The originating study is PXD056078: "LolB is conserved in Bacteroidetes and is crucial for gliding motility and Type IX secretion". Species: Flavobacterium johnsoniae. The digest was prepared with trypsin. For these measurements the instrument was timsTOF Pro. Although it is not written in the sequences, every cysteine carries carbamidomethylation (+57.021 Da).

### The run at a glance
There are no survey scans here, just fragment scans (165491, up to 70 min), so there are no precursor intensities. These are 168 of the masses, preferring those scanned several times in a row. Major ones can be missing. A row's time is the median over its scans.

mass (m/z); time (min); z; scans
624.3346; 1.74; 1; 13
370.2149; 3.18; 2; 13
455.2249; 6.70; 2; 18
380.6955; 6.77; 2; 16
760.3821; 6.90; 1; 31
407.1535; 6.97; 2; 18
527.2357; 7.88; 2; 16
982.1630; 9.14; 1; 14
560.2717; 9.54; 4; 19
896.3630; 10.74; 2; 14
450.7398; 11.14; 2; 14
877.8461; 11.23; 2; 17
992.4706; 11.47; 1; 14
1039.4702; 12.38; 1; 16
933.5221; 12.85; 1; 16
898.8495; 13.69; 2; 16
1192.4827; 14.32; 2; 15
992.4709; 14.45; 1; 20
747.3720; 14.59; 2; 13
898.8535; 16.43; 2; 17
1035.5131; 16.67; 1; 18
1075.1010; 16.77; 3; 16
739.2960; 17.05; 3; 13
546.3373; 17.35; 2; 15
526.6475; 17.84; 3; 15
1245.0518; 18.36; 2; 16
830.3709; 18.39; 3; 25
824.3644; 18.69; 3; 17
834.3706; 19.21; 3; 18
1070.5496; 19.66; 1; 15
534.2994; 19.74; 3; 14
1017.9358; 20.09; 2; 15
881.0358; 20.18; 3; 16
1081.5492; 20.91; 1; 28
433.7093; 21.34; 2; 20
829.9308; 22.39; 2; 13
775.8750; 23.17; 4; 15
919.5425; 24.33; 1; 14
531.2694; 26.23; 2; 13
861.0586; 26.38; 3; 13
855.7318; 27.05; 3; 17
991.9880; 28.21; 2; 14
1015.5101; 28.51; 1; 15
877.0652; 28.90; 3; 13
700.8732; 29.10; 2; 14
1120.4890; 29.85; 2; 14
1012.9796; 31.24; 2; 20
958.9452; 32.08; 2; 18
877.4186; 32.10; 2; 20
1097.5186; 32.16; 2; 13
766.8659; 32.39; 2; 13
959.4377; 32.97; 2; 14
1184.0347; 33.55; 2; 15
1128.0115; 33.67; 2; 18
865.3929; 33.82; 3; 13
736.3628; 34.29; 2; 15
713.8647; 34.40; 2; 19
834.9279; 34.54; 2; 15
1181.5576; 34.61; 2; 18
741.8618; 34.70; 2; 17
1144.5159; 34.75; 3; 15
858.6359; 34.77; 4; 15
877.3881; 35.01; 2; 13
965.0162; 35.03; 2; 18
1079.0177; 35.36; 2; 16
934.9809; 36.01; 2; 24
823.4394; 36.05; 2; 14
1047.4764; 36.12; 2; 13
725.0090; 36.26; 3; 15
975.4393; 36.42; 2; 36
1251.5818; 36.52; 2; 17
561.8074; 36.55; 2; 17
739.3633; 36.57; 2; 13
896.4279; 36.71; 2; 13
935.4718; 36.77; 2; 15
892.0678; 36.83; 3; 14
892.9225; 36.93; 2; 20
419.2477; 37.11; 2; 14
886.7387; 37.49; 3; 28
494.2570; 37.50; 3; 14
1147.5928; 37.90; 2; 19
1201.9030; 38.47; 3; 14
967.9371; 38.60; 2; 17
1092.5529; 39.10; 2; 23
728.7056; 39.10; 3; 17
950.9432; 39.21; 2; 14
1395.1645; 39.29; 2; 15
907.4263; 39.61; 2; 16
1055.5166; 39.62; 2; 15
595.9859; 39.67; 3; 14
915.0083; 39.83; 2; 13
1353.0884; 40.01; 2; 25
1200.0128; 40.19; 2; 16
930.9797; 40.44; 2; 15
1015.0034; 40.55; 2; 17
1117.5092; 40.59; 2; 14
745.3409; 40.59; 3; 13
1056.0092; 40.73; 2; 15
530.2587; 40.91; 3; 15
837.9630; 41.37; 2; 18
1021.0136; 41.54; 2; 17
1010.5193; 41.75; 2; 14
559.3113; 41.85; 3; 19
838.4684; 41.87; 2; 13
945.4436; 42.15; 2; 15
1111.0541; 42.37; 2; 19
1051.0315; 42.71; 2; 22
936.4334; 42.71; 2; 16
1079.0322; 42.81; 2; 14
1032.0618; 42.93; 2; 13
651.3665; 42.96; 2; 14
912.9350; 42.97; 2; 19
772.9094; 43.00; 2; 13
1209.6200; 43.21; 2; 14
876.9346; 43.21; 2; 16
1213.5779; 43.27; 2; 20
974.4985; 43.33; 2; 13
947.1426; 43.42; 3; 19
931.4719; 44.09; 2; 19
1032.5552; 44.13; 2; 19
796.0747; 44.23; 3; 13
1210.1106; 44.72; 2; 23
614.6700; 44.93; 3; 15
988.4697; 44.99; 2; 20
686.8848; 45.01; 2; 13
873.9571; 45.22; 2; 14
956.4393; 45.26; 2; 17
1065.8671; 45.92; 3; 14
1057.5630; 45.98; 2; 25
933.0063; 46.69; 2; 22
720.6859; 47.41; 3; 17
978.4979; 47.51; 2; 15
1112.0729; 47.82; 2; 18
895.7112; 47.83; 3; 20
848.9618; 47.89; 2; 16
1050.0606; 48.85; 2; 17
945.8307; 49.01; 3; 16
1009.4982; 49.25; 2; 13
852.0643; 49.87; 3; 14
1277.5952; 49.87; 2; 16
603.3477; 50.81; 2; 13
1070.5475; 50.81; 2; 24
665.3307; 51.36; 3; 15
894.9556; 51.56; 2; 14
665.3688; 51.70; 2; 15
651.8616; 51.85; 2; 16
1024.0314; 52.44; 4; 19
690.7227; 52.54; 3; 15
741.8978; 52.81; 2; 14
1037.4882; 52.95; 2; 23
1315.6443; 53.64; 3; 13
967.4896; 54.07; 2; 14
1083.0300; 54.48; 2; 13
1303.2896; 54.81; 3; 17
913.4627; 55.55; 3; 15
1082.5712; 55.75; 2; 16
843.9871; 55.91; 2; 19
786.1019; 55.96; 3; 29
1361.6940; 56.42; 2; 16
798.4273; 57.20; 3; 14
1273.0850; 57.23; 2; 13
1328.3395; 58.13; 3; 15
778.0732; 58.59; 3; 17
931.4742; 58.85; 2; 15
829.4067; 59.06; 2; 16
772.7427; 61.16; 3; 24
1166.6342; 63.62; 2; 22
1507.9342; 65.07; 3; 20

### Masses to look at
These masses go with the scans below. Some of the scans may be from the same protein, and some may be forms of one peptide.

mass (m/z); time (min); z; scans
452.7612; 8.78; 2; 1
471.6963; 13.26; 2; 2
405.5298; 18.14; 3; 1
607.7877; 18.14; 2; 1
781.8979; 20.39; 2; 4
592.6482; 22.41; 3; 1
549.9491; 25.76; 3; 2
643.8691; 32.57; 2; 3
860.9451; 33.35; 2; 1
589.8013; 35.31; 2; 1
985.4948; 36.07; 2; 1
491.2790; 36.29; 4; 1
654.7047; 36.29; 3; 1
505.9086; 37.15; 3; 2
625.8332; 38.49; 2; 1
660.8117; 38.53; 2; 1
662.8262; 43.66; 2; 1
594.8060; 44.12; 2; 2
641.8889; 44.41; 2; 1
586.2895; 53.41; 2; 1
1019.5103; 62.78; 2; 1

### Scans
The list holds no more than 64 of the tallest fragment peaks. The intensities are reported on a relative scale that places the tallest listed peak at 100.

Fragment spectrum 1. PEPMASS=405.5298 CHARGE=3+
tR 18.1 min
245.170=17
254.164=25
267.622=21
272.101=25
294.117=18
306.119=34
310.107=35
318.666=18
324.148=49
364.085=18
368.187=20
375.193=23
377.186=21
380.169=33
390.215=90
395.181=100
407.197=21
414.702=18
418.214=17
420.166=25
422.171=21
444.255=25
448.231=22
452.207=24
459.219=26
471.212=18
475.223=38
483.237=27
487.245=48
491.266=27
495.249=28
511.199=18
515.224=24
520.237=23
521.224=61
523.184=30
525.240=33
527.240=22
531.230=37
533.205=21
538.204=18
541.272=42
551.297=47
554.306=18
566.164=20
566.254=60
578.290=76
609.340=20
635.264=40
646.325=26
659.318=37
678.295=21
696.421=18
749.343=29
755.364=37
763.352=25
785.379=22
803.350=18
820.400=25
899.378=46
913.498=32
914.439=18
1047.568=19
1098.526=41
Shortlist:
* AWHAGNSTWGK, 0.95
Protein: N-acetylmuramoyl-L-alanine amidase (SAMN05444388_102522, A0A1M5JGJ9)
Fragment ions: y3 = 390.215, b3 = 395.181, y4 = 491.266, y5 = 578.290, y7 = 749.343, y8 = 820.400

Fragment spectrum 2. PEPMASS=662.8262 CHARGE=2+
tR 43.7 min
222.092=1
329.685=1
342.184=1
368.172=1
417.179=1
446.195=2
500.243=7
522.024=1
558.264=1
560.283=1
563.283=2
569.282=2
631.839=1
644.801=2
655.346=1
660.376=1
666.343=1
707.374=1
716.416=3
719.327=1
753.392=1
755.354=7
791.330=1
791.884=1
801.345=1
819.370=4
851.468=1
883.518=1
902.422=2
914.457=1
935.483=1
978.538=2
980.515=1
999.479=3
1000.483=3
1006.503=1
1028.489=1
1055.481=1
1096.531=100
Shortlist:
* VEPPFWYAGMK, 0.99
Protein: Candidate alpha glycosidase Glycoside hydrolase family 13 (Fjoh_1399, A5FK36)
Fragment ions: internal PPF = 342.184, y8^2 = 500.243, y5 = 569.282, y6 = 755.354, y7 = 902.422, y8 = 999.479, y8 isotope = 1000.483, y9 = 1096.531

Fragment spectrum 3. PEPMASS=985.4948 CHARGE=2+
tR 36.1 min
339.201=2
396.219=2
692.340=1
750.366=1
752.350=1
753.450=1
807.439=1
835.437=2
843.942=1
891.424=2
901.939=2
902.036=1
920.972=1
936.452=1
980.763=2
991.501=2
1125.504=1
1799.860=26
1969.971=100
Shortlist:
* GIPQIYYGSEIGMGGDKGK, 0.90
Protein: Candidate alpha glycosidase Glycoside hydrolase family 13 (Fjoh_1399, A5FK36)
Fragment ions: internal IPQ = 339.201, b4 = 396.219, y7 = 692.340, a7 = 807.439, b7 = 835.437, y17-H2O^2 = 891.424, y10 = 991.501, y17 = 1799.860, parent = 1969.971

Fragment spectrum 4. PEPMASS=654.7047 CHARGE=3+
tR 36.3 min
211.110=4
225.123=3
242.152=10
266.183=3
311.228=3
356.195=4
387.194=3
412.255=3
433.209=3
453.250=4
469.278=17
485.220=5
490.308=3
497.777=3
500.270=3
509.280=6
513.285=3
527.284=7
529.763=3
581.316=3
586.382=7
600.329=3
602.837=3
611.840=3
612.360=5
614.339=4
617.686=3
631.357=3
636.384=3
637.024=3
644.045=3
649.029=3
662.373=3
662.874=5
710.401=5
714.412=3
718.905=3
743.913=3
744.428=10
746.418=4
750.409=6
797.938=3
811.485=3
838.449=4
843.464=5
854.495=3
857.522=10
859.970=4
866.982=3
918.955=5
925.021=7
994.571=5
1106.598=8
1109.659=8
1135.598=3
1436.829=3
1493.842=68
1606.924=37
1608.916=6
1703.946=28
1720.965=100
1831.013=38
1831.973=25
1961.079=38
Shortlist:
* LQNLGITDIHLGTPDKVK, 0.99
Protein: 3-deoxy-D-manno-octulosonate 8-phosphate phosphatase (KDO 8-P phosphatase) (SAMN05444388_11029, A0A1M5SK92)
Fragment ions: b2-NH3 = 225.123, b2 = 242.152, b3 = 356.195, b4 = 469.278, b5-NH3 = 509.280, y11-H2O^2 = 602.837, y11^2 = 611.840, parent-NH3^3 = 649.029, y12^2 = 662.373, y13-NH3^2 = 710.401, y13^2 = 718.905, y7 = 744.428, b8-NH3 = 838.449, y8 = 857.522, y17^2 = 925.021, y9 = 994.571, y13 = 1436.829, y14 = 1493.842, y15 = 1606.924, y16-NH3 = 1703.946, y16 = 1720.965, y17-H2O = 1831.013, y17-NH3 = 1831.973

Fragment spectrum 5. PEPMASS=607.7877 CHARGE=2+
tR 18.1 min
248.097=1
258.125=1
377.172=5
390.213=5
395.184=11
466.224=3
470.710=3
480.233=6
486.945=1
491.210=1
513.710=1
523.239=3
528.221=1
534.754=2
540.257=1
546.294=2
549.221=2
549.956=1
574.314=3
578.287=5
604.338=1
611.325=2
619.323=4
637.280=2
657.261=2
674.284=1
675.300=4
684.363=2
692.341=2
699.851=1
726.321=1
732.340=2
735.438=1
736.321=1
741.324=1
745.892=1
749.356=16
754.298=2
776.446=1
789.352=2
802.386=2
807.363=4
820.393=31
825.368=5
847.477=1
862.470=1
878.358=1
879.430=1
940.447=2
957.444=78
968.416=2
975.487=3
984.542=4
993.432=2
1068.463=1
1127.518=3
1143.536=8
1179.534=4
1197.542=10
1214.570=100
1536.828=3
The same neutral mass as scan 1, in a different charge state and at about the same time. Shared peaks include that scan's b3, y3, y5, y7 and y8.
Shortlist:
* AWHAGNSTWGK, 0.99
Protein: N-acetylmuramoyl-L-alanine amidase (SAMN05444388_102522, A0A1M5JGJ9)
Fragment ions: b2 = 258.125, b3-H2O = 377.172, y3 = 390.213, b3 = 395.184, b4 = 466.224, y9-NH3^2 = 470.710, b5 = 523.239, y5 = 578.287, b6 = 637.280, y6-NH3 = 675.300, y6 = 692.341, y7-NH3 = 732.340, y7 = 749.356, y8-H2O = 802.386, b8-H2O = 807.363, y8 = 820.393, b8 = 825.368, y9 = 957.444, b9-H2O = 993.432, b10 = 1068.463, y10 = 1143.536, parent = 1214.570

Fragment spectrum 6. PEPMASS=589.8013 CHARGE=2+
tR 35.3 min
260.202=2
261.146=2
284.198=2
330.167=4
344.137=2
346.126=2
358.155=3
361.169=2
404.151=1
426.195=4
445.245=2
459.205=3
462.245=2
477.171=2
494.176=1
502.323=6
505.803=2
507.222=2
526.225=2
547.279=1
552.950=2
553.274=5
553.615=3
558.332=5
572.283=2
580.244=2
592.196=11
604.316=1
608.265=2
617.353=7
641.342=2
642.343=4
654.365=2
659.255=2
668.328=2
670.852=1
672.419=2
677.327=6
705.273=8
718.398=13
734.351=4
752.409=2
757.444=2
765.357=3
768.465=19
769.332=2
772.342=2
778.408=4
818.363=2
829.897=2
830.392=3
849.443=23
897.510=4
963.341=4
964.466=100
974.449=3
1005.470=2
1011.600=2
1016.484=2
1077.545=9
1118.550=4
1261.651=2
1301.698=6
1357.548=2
Shortlist:
* TIDMTDEIIK, 0.99
Protein: Major facilitator superfamily MFS_1 (Fjoh_3842, A5FD67)
Fragment ions: y2 = 260.202, b3 = 330.167, internal TDE = 346.126, y4 = 502.323, y5 = 617.353, y6 = 718.398, y7 = 849.443, y8 = 964.466, y9 = 1077.545

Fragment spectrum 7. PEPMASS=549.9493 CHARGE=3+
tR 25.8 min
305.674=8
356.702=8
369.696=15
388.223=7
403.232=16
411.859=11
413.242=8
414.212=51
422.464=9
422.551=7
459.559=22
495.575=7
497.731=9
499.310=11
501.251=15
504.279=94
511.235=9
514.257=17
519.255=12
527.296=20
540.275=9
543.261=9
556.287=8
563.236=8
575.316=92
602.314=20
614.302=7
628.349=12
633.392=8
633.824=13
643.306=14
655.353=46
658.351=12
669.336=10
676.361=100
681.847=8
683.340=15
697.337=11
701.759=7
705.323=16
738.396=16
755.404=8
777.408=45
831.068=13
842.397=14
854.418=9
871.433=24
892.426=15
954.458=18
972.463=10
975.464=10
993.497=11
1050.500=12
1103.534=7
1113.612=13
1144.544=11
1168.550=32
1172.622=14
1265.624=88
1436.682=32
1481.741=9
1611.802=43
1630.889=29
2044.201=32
Shortlist:
* LHYIQTDTTATLDR, 0.99
Protein: N-acetylmuramoyl-L-alanine amidase (SAMN05444388_102522, A0A1M5JGJ9)
Fragment ions: b6-H2O^2 = 369.696, y3 = 403.232, b3 = 414.212, y4 = 504.279, b4 = 527.296, y5 = 575.316, b11-H2O^2 = 614.302, b5 = 655.353, y6-H2O = 658.351, y6 = 676.361, b6-H2O = 738.396, y7 = 777.408, b7-NH3 = 854.418, b7 = 871.433, y8 = 892.426, b8-H2O = 954.458, b8 = 972.463, y9-H2O = 975.464, y9 = 993.497, y10-H2O = 1103.534, b10 = 1144.544

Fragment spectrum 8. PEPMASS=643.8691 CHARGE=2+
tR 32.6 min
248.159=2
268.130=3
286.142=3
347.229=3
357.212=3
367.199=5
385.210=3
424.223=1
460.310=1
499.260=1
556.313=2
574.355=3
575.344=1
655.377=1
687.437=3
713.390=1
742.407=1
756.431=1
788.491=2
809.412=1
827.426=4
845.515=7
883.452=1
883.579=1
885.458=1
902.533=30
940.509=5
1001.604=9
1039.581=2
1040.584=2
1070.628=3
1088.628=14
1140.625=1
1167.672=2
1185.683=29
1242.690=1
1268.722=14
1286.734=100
Shortlist:
* VGLDNAKESILK, 0.75
Protein: DNA adenine methylase (SAMN05444388_102117, A0A1M5IIG1), if the peptide is right
Fragment ions: a4 = 357.212, b4-H2O = 367.199, b4 = 385.210, y4 = 460.310, b5 = 499.260, y7 = 788.491, b8-H2O = 809.412, b8 = 827.426, y8 = 902.533, b11 = 1140.625, parent = 1286.734

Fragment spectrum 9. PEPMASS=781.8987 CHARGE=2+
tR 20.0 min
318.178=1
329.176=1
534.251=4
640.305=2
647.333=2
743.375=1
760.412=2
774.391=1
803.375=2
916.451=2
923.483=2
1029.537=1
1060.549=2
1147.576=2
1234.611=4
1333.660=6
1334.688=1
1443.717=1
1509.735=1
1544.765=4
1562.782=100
Shortlist:
* TQVSSHYIISENGK, 0.99
Protein: N-acetylmuramoyl-L-alanine amidase (SAMN05444388_102522, A0A1M5JGJ9)
Fragment ions: y3 = 318.178, b3 = 329.176, y5 = 534.251, b6 = 640.305, y6 = 647.333, y7 = 760.412, b7 = 803.375, b8 = 916.451, y8 = 923.483, b9 = 1029.537, y9 = 1060.549, y10 = 1147.576, y11 = 1234.611, y12 = 1333.660, y13-H2O = 1443.717, parent = 1562.782

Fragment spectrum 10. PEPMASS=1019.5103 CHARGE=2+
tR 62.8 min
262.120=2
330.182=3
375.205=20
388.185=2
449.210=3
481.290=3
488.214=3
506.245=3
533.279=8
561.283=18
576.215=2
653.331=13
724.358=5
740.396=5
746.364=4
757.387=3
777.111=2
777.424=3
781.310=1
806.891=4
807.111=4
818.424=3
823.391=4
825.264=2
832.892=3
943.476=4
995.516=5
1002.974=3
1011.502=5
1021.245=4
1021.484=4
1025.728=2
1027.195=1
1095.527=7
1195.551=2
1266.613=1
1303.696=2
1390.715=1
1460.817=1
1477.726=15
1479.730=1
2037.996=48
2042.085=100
Shortlist:
* GFGIWPDAVLEEAPFDFK, 0.90
Protein: N-acetylmuramoyl-L-alanine amidase (SAMN05444388_102522, A0A1M5JGJ9)
Fragment ions: b3 = 262.120, b4 = 375.205, b5 = 561.283, y5 = 653.331, y6 = 724.358, y14-H2O^2 = 823.391, b9 = 943.476, y9 = 1095.527, y13 = 1477.726, parent = 2037.996

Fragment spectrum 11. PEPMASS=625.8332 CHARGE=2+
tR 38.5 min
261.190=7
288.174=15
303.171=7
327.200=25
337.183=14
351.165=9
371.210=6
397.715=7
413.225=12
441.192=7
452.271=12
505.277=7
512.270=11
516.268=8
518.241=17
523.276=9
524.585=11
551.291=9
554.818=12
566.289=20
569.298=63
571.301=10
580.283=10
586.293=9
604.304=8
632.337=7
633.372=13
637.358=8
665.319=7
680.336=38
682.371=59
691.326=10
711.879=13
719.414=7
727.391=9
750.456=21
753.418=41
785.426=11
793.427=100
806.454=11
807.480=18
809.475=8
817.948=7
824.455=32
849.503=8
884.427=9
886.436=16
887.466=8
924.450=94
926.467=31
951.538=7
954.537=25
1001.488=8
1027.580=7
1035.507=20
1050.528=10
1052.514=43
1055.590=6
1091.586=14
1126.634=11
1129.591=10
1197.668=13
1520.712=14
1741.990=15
Shortlist:
* VVQMLNDYLR, 0.99
Protein: N-acetylmuramoyl-L-alanine amidase (SAMN05444388_102522, A0A1M5JGJ9)
Fragment ions: b3 = 327.200, y8-NH3^2 = 518.241, y4 = 566.289, y5 = 680.336, y6 = 793.427, y7 = 924.450, y8-NH3 = 1035.507, y8 = 1052.514

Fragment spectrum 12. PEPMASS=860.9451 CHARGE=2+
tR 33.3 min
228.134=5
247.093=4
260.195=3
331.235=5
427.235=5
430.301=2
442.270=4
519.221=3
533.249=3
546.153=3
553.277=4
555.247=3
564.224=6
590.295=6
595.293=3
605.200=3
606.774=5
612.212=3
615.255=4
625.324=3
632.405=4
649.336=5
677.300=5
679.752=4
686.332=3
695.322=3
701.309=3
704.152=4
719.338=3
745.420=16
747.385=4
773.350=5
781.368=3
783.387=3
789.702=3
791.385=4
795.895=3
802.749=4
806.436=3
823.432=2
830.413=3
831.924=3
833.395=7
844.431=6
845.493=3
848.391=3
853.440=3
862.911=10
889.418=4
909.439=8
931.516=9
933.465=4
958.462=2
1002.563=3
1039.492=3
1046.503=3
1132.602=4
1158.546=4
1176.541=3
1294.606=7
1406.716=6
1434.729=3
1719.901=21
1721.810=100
Shortlist:
* NIAQYEASVSNNVAIK, 0.99
Protein: Candidate alpha glycosidase Glycoside hydrolase family 13 (Fjoh_1399, A5FK36)
Fragment ions: b2 = 228.134, y2 = 260.195, y3 = 331.235, b4 = 427.235, y4 = 430.301, b5 = 590.295, b6 = 719.338, y7 = 745.420, y14^2 = 747.385, b7-NH3 = 773.350, y9 = 931.516, b9-H2O = 958.462, y10 = 1002.563

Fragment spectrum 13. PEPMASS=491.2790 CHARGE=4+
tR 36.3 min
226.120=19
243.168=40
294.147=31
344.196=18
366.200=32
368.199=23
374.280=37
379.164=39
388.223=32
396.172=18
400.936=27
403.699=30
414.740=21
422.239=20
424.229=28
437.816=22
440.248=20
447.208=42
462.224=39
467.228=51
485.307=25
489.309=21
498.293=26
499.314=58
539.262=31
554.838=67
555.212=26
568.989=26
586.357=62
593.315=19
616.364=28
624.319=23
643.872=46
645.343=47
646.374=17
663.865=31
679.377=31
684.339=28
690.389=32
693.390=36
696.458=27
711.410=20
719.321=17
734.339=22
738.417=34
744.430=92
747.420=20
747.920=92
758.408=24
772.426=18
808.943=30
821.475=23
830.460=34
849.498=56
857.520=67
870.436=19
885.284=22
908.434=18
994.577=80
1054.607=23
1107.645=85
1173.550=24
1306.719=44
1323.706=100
The same neutral mass as scan 4, in a different charge state and at about the same time. Shared peaks include scan 4's y7, y8 and y9.
Shortlist:
* LQNLGITDIHLGTPDKVK, 0.99
Protein: 3-deoxy-D-manno-octulosonate 8-phosphate phosphatase (KDO 8-P phosphatase) (SAMN05444388_11029, A0A1M5SK92)
Fragment ions: y3 = 374.280, internal TDIH = 467.228, y4 = 489.309, y5 = 586.357, y14-H2O^2 = 738.417, y7 = 744.430, y14^2 = 747.420, y8 = 857.520, y9 = 994.577, y10 = 1107.645, y12-NH3 = 1306.719, y12 = 1323.706

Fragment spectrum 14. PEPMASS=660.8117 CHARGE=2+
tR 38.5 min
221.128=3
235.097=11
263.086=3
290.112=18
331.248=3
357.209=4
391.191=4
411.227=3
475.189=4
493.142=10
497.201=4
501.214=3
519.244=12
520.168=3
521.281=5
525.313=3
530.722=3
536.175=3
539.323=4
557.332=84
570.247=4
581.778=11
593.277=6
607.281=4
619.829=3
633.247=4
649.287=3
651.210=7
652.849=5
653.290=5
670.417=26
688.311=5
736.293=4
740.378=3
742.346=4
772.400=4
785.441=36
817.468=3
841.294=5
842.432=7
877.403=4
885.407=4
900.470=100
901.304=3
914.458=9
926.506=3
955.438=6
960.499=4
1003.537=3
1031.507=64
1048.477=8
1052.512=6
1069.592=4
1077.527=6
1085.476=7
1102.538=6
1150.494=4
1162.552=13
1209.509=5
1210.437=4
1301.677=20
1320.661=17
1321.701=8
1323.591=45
Shortlist:
* SAMMDDIPELAK, 0.99
Protein: Major facilitator superfamily MFS_1 (Fjoh_3842, A5FD67)
Fragment ions: internal MM = 263.086, b3 = 290.112, internal PELA = 411.227, internal MDDI = 475.189, internal MMDD = 493.142, b5 = 536.175, y5-H2O = 539.323, y5 = 557.332, y10^2 = 581.778, b6 = 651.210, y6 = 670.417, y7 = 785.441, y8 = 900.470, y9 = 1031.507, b10-H2O = 1085.476, y10 = 1162.552

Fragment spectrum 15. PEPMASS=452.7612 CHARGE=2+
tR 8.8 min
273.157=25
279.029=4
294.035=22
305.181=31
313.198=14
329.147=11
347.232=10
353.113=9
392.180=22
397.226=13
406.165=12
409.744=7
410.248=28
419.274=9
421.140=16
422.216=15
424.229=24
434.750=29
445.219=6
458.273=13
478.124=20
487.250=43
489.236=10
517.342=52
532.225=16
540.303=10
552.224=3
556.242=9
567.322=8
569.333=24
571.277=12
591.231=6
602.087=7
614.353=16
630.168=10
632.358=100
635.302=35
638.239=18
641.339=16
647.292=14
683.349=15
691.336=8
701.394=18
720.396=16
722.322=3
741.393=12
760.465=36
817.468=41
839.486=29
Shortlist:
* SGKDVITGK, 0.98
Protein: Candidate alpha glycosidase Glycoside hydrolase family 13 (Fjoh_1399, A5FK36)
Fragment ions: b3 = 273.157, y3 = 305.181, b5 = 487.250, y5 = 517.342, y6-H2O = 614.353, y6 = 632.358, b7 = 701.394, y7 = 760.465, y8 = 817.468

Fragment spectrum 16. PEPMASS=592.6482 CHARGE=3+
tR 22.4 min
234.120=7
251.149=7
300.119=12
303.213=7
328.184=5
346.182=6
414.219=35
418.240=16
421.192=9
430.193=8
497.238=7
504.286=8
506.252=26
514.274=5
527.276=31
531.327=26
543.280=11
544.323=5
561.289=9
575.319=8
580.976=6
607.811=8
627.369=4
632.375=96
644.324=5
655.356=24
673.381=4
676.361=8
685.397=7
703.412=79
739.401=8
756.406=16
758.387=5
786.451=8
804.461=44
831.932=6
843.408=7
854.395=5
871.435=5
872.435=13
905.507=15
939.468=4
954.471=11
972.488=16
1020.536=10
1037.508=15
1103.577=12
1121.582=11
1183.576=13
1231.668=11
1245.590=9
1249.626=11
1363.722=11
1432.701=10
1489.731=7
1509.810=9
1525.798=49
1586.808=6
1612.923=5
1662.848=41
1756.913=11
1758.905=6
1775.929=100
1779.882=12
Compared with scan 7, the neutral mass is about 128.10 Da heavier. Shared peaks include that scan's b3, b5 and b7. Shifted by that mass: that scan's y3 to 531.327 (y4 here), y4 to 632.375 (y5 here), y5 to 703.412 (y6 here), y6 to 804.461 (y7 here), y7 to 905.507 (y8 here).
Shortlist:
* LHYIQTDTTATLDRK, 0.99
Protein: N-acetylmuramoyl-L-alanine amidase (SAMN05444388_102522, A0A1M5JGJ9)
Fragment ions: b2 = 251.149, y2 = 303.213, b5^2 = 328.184, b3 = 414.219, y3 = 418.240, y4 = 531.327, y10^2 = 561.289, y5 = 632.375, b5 = 655.356, y6-H2O = 685.397, y6 = 703.412, b6 = 756.406, y7-H2O = 786.451, y7 = 804.461, y14^2 = 831.932, b7-NH3 = 854.395, b7 = 871.435, y8 = 905.507, b8-H2O = 954.471, b8 = 972.488, y9 = 1020.536, y10-H2O = 1103.577, y10 = 1121.582, b11 = 1245.590, y11 = 1249.626, y13 = 1525.798, y14 = 1662.848, parent = 1775.929

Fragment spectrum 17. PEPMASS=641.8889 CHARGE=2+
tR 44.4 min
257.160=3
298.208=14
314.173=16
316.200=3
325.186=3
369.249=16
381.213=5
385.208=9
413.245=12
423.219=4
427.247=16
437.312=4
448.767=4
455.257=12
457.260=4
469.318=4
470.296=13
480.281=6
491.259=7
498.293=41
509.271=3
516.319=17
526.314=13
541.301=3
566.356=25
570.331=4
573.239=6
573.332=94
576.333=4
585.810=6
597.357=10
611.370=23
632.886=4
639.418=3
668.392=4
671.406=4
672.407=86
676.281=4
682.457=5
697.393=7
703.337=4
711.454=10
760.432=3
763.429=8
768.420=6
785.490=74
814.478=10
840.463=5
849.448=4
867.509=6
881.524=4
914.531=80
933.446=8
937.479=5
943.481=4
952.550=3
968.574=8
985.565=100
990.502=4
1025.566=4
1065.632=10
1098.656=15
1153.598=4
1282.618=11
Shortlist:
* ALIAELVGGQIAK, 0.99
Protein: Aminotransferase class I and II (BKM63_13760, A0A1J7BSA4)
Fragment ions: b3 = 298.208, internal IAE = 314.173, b4 = 369.249, y9-H2O^2 = 448.767, a5 = 470.296, b5-H2O = 480.281, b5 = 498.293, y5 = 516.319, y6 = 573.332, y12-H2O^2 = 597.357, b6 = 611.370, parent-H2O^2 = 632.886, y7 = 672.407, y8 = 785.490, y9 = 914.531, b10 = 952.550, y10 = 985.565, b11 = 1065.632, y11 = 1098.656

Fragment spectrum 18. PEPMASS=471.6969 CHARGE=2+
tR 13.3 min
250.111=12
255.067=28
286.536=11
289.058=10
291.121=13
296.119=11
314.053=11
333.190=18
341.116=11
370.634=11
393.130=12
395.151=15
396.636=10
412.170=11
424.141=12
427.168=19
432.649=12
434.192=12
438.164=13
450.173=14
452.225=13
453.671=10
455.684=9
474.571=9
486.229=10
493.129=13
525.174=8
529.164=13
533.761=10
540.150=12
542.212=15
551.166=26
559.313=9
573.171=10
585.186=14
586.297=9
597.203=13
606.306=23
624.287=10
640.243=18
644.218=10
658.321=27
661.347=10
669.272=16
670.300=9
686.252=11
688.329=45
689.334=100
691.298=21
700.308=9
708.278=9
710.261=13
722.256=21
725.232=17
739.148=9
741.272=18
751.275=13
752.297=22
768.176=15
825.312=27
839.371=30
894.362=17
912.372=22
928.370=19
Shortlist: no reliable match

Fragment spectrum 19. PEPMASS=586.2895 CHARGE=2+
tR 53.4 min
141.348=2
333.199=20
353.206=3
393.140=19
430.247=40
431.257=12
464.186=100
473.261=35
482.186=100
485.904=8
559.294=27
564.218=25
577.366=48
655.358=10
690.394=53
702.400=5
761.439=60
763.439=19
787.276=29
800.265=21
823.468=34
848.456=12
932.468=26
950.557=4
Shortlist:
* [Gln->pyro-Glu]-QDPSALFPWK, 0.99
Protein: N-acetylmuramoyl-L-alanine amidase (SAMN05444388_102522, A0A1M5JGJ9)
Fragment ions: b4-H2O = 393.140, y3 = 430.247, b5-H2O = 464.186, y8^2 = 473.261, b5 = 482.186, y5 = 690.394, y6 = 761.439, y7 = 848.456

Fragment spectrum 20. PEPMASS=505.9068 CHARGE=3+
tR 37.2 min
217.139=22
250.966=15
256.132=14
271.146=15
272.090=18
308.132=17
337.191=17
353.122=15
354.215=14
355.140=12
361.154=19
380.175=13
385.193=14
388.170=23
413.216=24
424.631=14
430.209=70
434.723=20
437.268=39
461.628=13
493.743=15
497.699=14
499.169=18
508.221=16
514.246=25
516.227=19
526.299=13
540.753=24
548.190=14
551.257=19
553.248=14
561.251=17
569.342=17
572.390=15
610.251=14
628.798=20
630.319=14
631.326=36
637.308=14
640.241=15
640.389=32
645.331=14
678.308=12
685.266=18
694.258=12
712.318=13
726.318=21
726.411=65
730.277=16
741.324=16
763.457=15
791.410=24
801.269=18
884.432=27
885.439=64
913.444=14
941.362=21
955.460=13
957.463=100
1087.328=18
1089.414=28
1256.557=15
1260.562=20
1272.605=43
Shortlist: none found

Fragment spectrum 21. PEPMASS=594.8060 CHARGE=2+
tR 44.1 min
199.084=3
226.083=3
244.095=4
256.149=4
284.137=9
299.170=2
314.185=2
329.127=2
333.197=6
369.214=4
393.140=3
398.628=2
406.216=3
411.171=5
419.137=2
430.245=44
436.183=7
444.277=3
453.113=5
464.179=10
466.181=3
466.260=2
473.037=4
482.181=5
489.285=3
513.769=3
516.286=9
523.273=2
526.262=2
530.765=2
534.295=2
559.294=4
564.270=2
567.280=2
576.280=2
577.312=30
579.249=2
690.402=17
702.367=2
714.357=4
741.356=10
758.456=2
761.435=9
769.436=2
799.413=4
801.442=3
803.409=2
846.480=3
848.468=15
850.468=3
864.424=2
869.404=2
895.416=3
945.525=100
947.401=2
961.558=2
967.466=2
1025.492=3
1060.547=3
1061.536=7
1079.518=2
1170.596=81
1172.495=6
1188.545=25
Against scan 19, this peptide measures about 17.03 Da heavier. Shared peaks include scan 19's y3, y5, y6 and y7.
Shortlist:
* QDPSALFPWK, 0.99
Protein: N-acetylmuramoyl-L-alanine amidase (SAMN05444388_102522, A0A1M5JGJ9)
Fragment ions: b2-H2O = 226.083, b2 = 244.095, y2 = 333.197, internal PSAL = 369.214, y3 = 430.245, b5-NH3 = 482.181, internal PSALF = 516.286, y4 = 577.312, y5 = 690.402, b7-H2O = 741.356, y6 = 761.435, y7 = 848.468, y8 = 945.525, b9-NH3 = 1025.492, y9 = 1060.547

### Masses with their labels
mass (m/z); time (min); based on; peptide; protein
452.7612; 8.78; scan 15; SGKDVITGK; Candidate alpha glycosidase Glycoside hydrolase family 13 (A5FK36)
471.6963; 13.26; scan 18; unknown; -
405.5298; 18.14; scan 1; AWHAGNSTWGK; N-acetylmuramoyl-L-alanine amidase (A0A1M5JGJ9)
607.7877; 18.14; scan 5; AWHAGNSTWGK; N-acetylmuramoyl-L-alanine amidase (A0A1M5JGJ9)
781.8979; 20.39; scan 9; TQVSSHYIISENGK; N-acetylmuramoyl-L-alanine amidase (A0A1M5JGJ9)
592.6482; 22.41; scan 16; LHYIQTDTTATLDRK; N-acetylmuramoyl-L-alanine amidase (A0A1M5JGJ9)
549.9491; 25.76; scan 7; LHYIQTDTTATLDR; N-acetylmuramoyl-L-alanine amidase (A0A1M5JGJ9)
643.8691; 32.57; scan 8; VGLDNAKESILK (uncertain); DNA adenine methylase (A0A1M5IIG1), if the peptide is right
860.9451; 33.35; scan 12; NIAQYEASVSNNVAIK; Candidate alpha glycosidase Glycoside hydrolase family 13 (A5FK36)
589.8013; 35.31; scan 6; TIDMTDEIIK; Major facilitator superfamily MFS_1 (A5FD67)
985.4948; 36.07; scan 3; GIPQIYYGSEIGMGGDKGK; Candidate alpha glycosidase Glycoside hydrolase family 13 (A5FK36)
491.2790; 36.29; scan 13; LQNLGITDIHLGTPDKVK; 3-deoxy-D-manno-octulosonate 8-phosphate phosphatase (KDO 8-P phosphatase) (A0A1M5SK92)
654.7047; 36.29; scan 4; LQNLGITDIHLGTPDKVK; 3-deoxy-D-manno-octulosonate 8-phosphate phosphatase (KDO 8-P phosphatase) (A0A1M5SK92)
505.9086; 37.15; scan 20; unknown; -
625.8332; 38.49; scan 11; VVQMLNDYLR; N-acetylmuramoyl-L-alanine amidase (A0A1M5JGJ9)
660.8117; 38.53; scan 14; SAMMDDIPELAK; Major facilitator superfamily MFS_1 (A5FD67)
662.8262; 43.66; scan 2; VEPPFWYAGMK; Candidate alpha glycosidase Glycoside hydrolase family 13 (A5FK36)
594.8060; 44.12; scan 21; QDPSALFPWK; N-acetylmuramoyl-L-alanine amidase (A0A1M5JGJ9)
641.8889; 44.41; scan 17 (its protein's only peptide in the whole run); ALIAELVGGQIAK; Aminotransferase class I and II (A0A1J7BSA4) (rests on one peptide)
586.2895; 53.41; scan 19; [Gln->pyro-Glu]-QDPSALFPWK; N-acetylmuramoyl-L-alanine amidase (A0A1M5JGJ9)
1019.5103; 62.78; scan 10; GFGIWPDAVLEEAPFDFK; N-acetylmuramoyl-L-alanine amidase (A0A1M5JGJ9)

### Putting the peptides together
- Scans 1, 5, 7, 9, 10, 11, 16, 19 and 21: 7 peptides of N-acetylmuramoyl-L-alanine amidase (SAMN05444388_102522, A0A1M5JGJ9). These scans cover residues 124-158, 217-226, 232-249 and 273-287 of its 301 residues.
- Scans 2, 3, 12 and 15: 4 peptides of Candidate alpha glycosidase Glycoside hydrolase family 13 (Fjoh_1399, A5FK36). These scans cover residues 30-40, 52-67, 469-487 and 591-599 of its 620 residues.
- Scans 6 and 14: 2 peptides of Major facilitator superfamily MFS_1 (Fjoh_3842, A5FD67). These scans cover residues 38-49 and 411-420 of its 420 residues.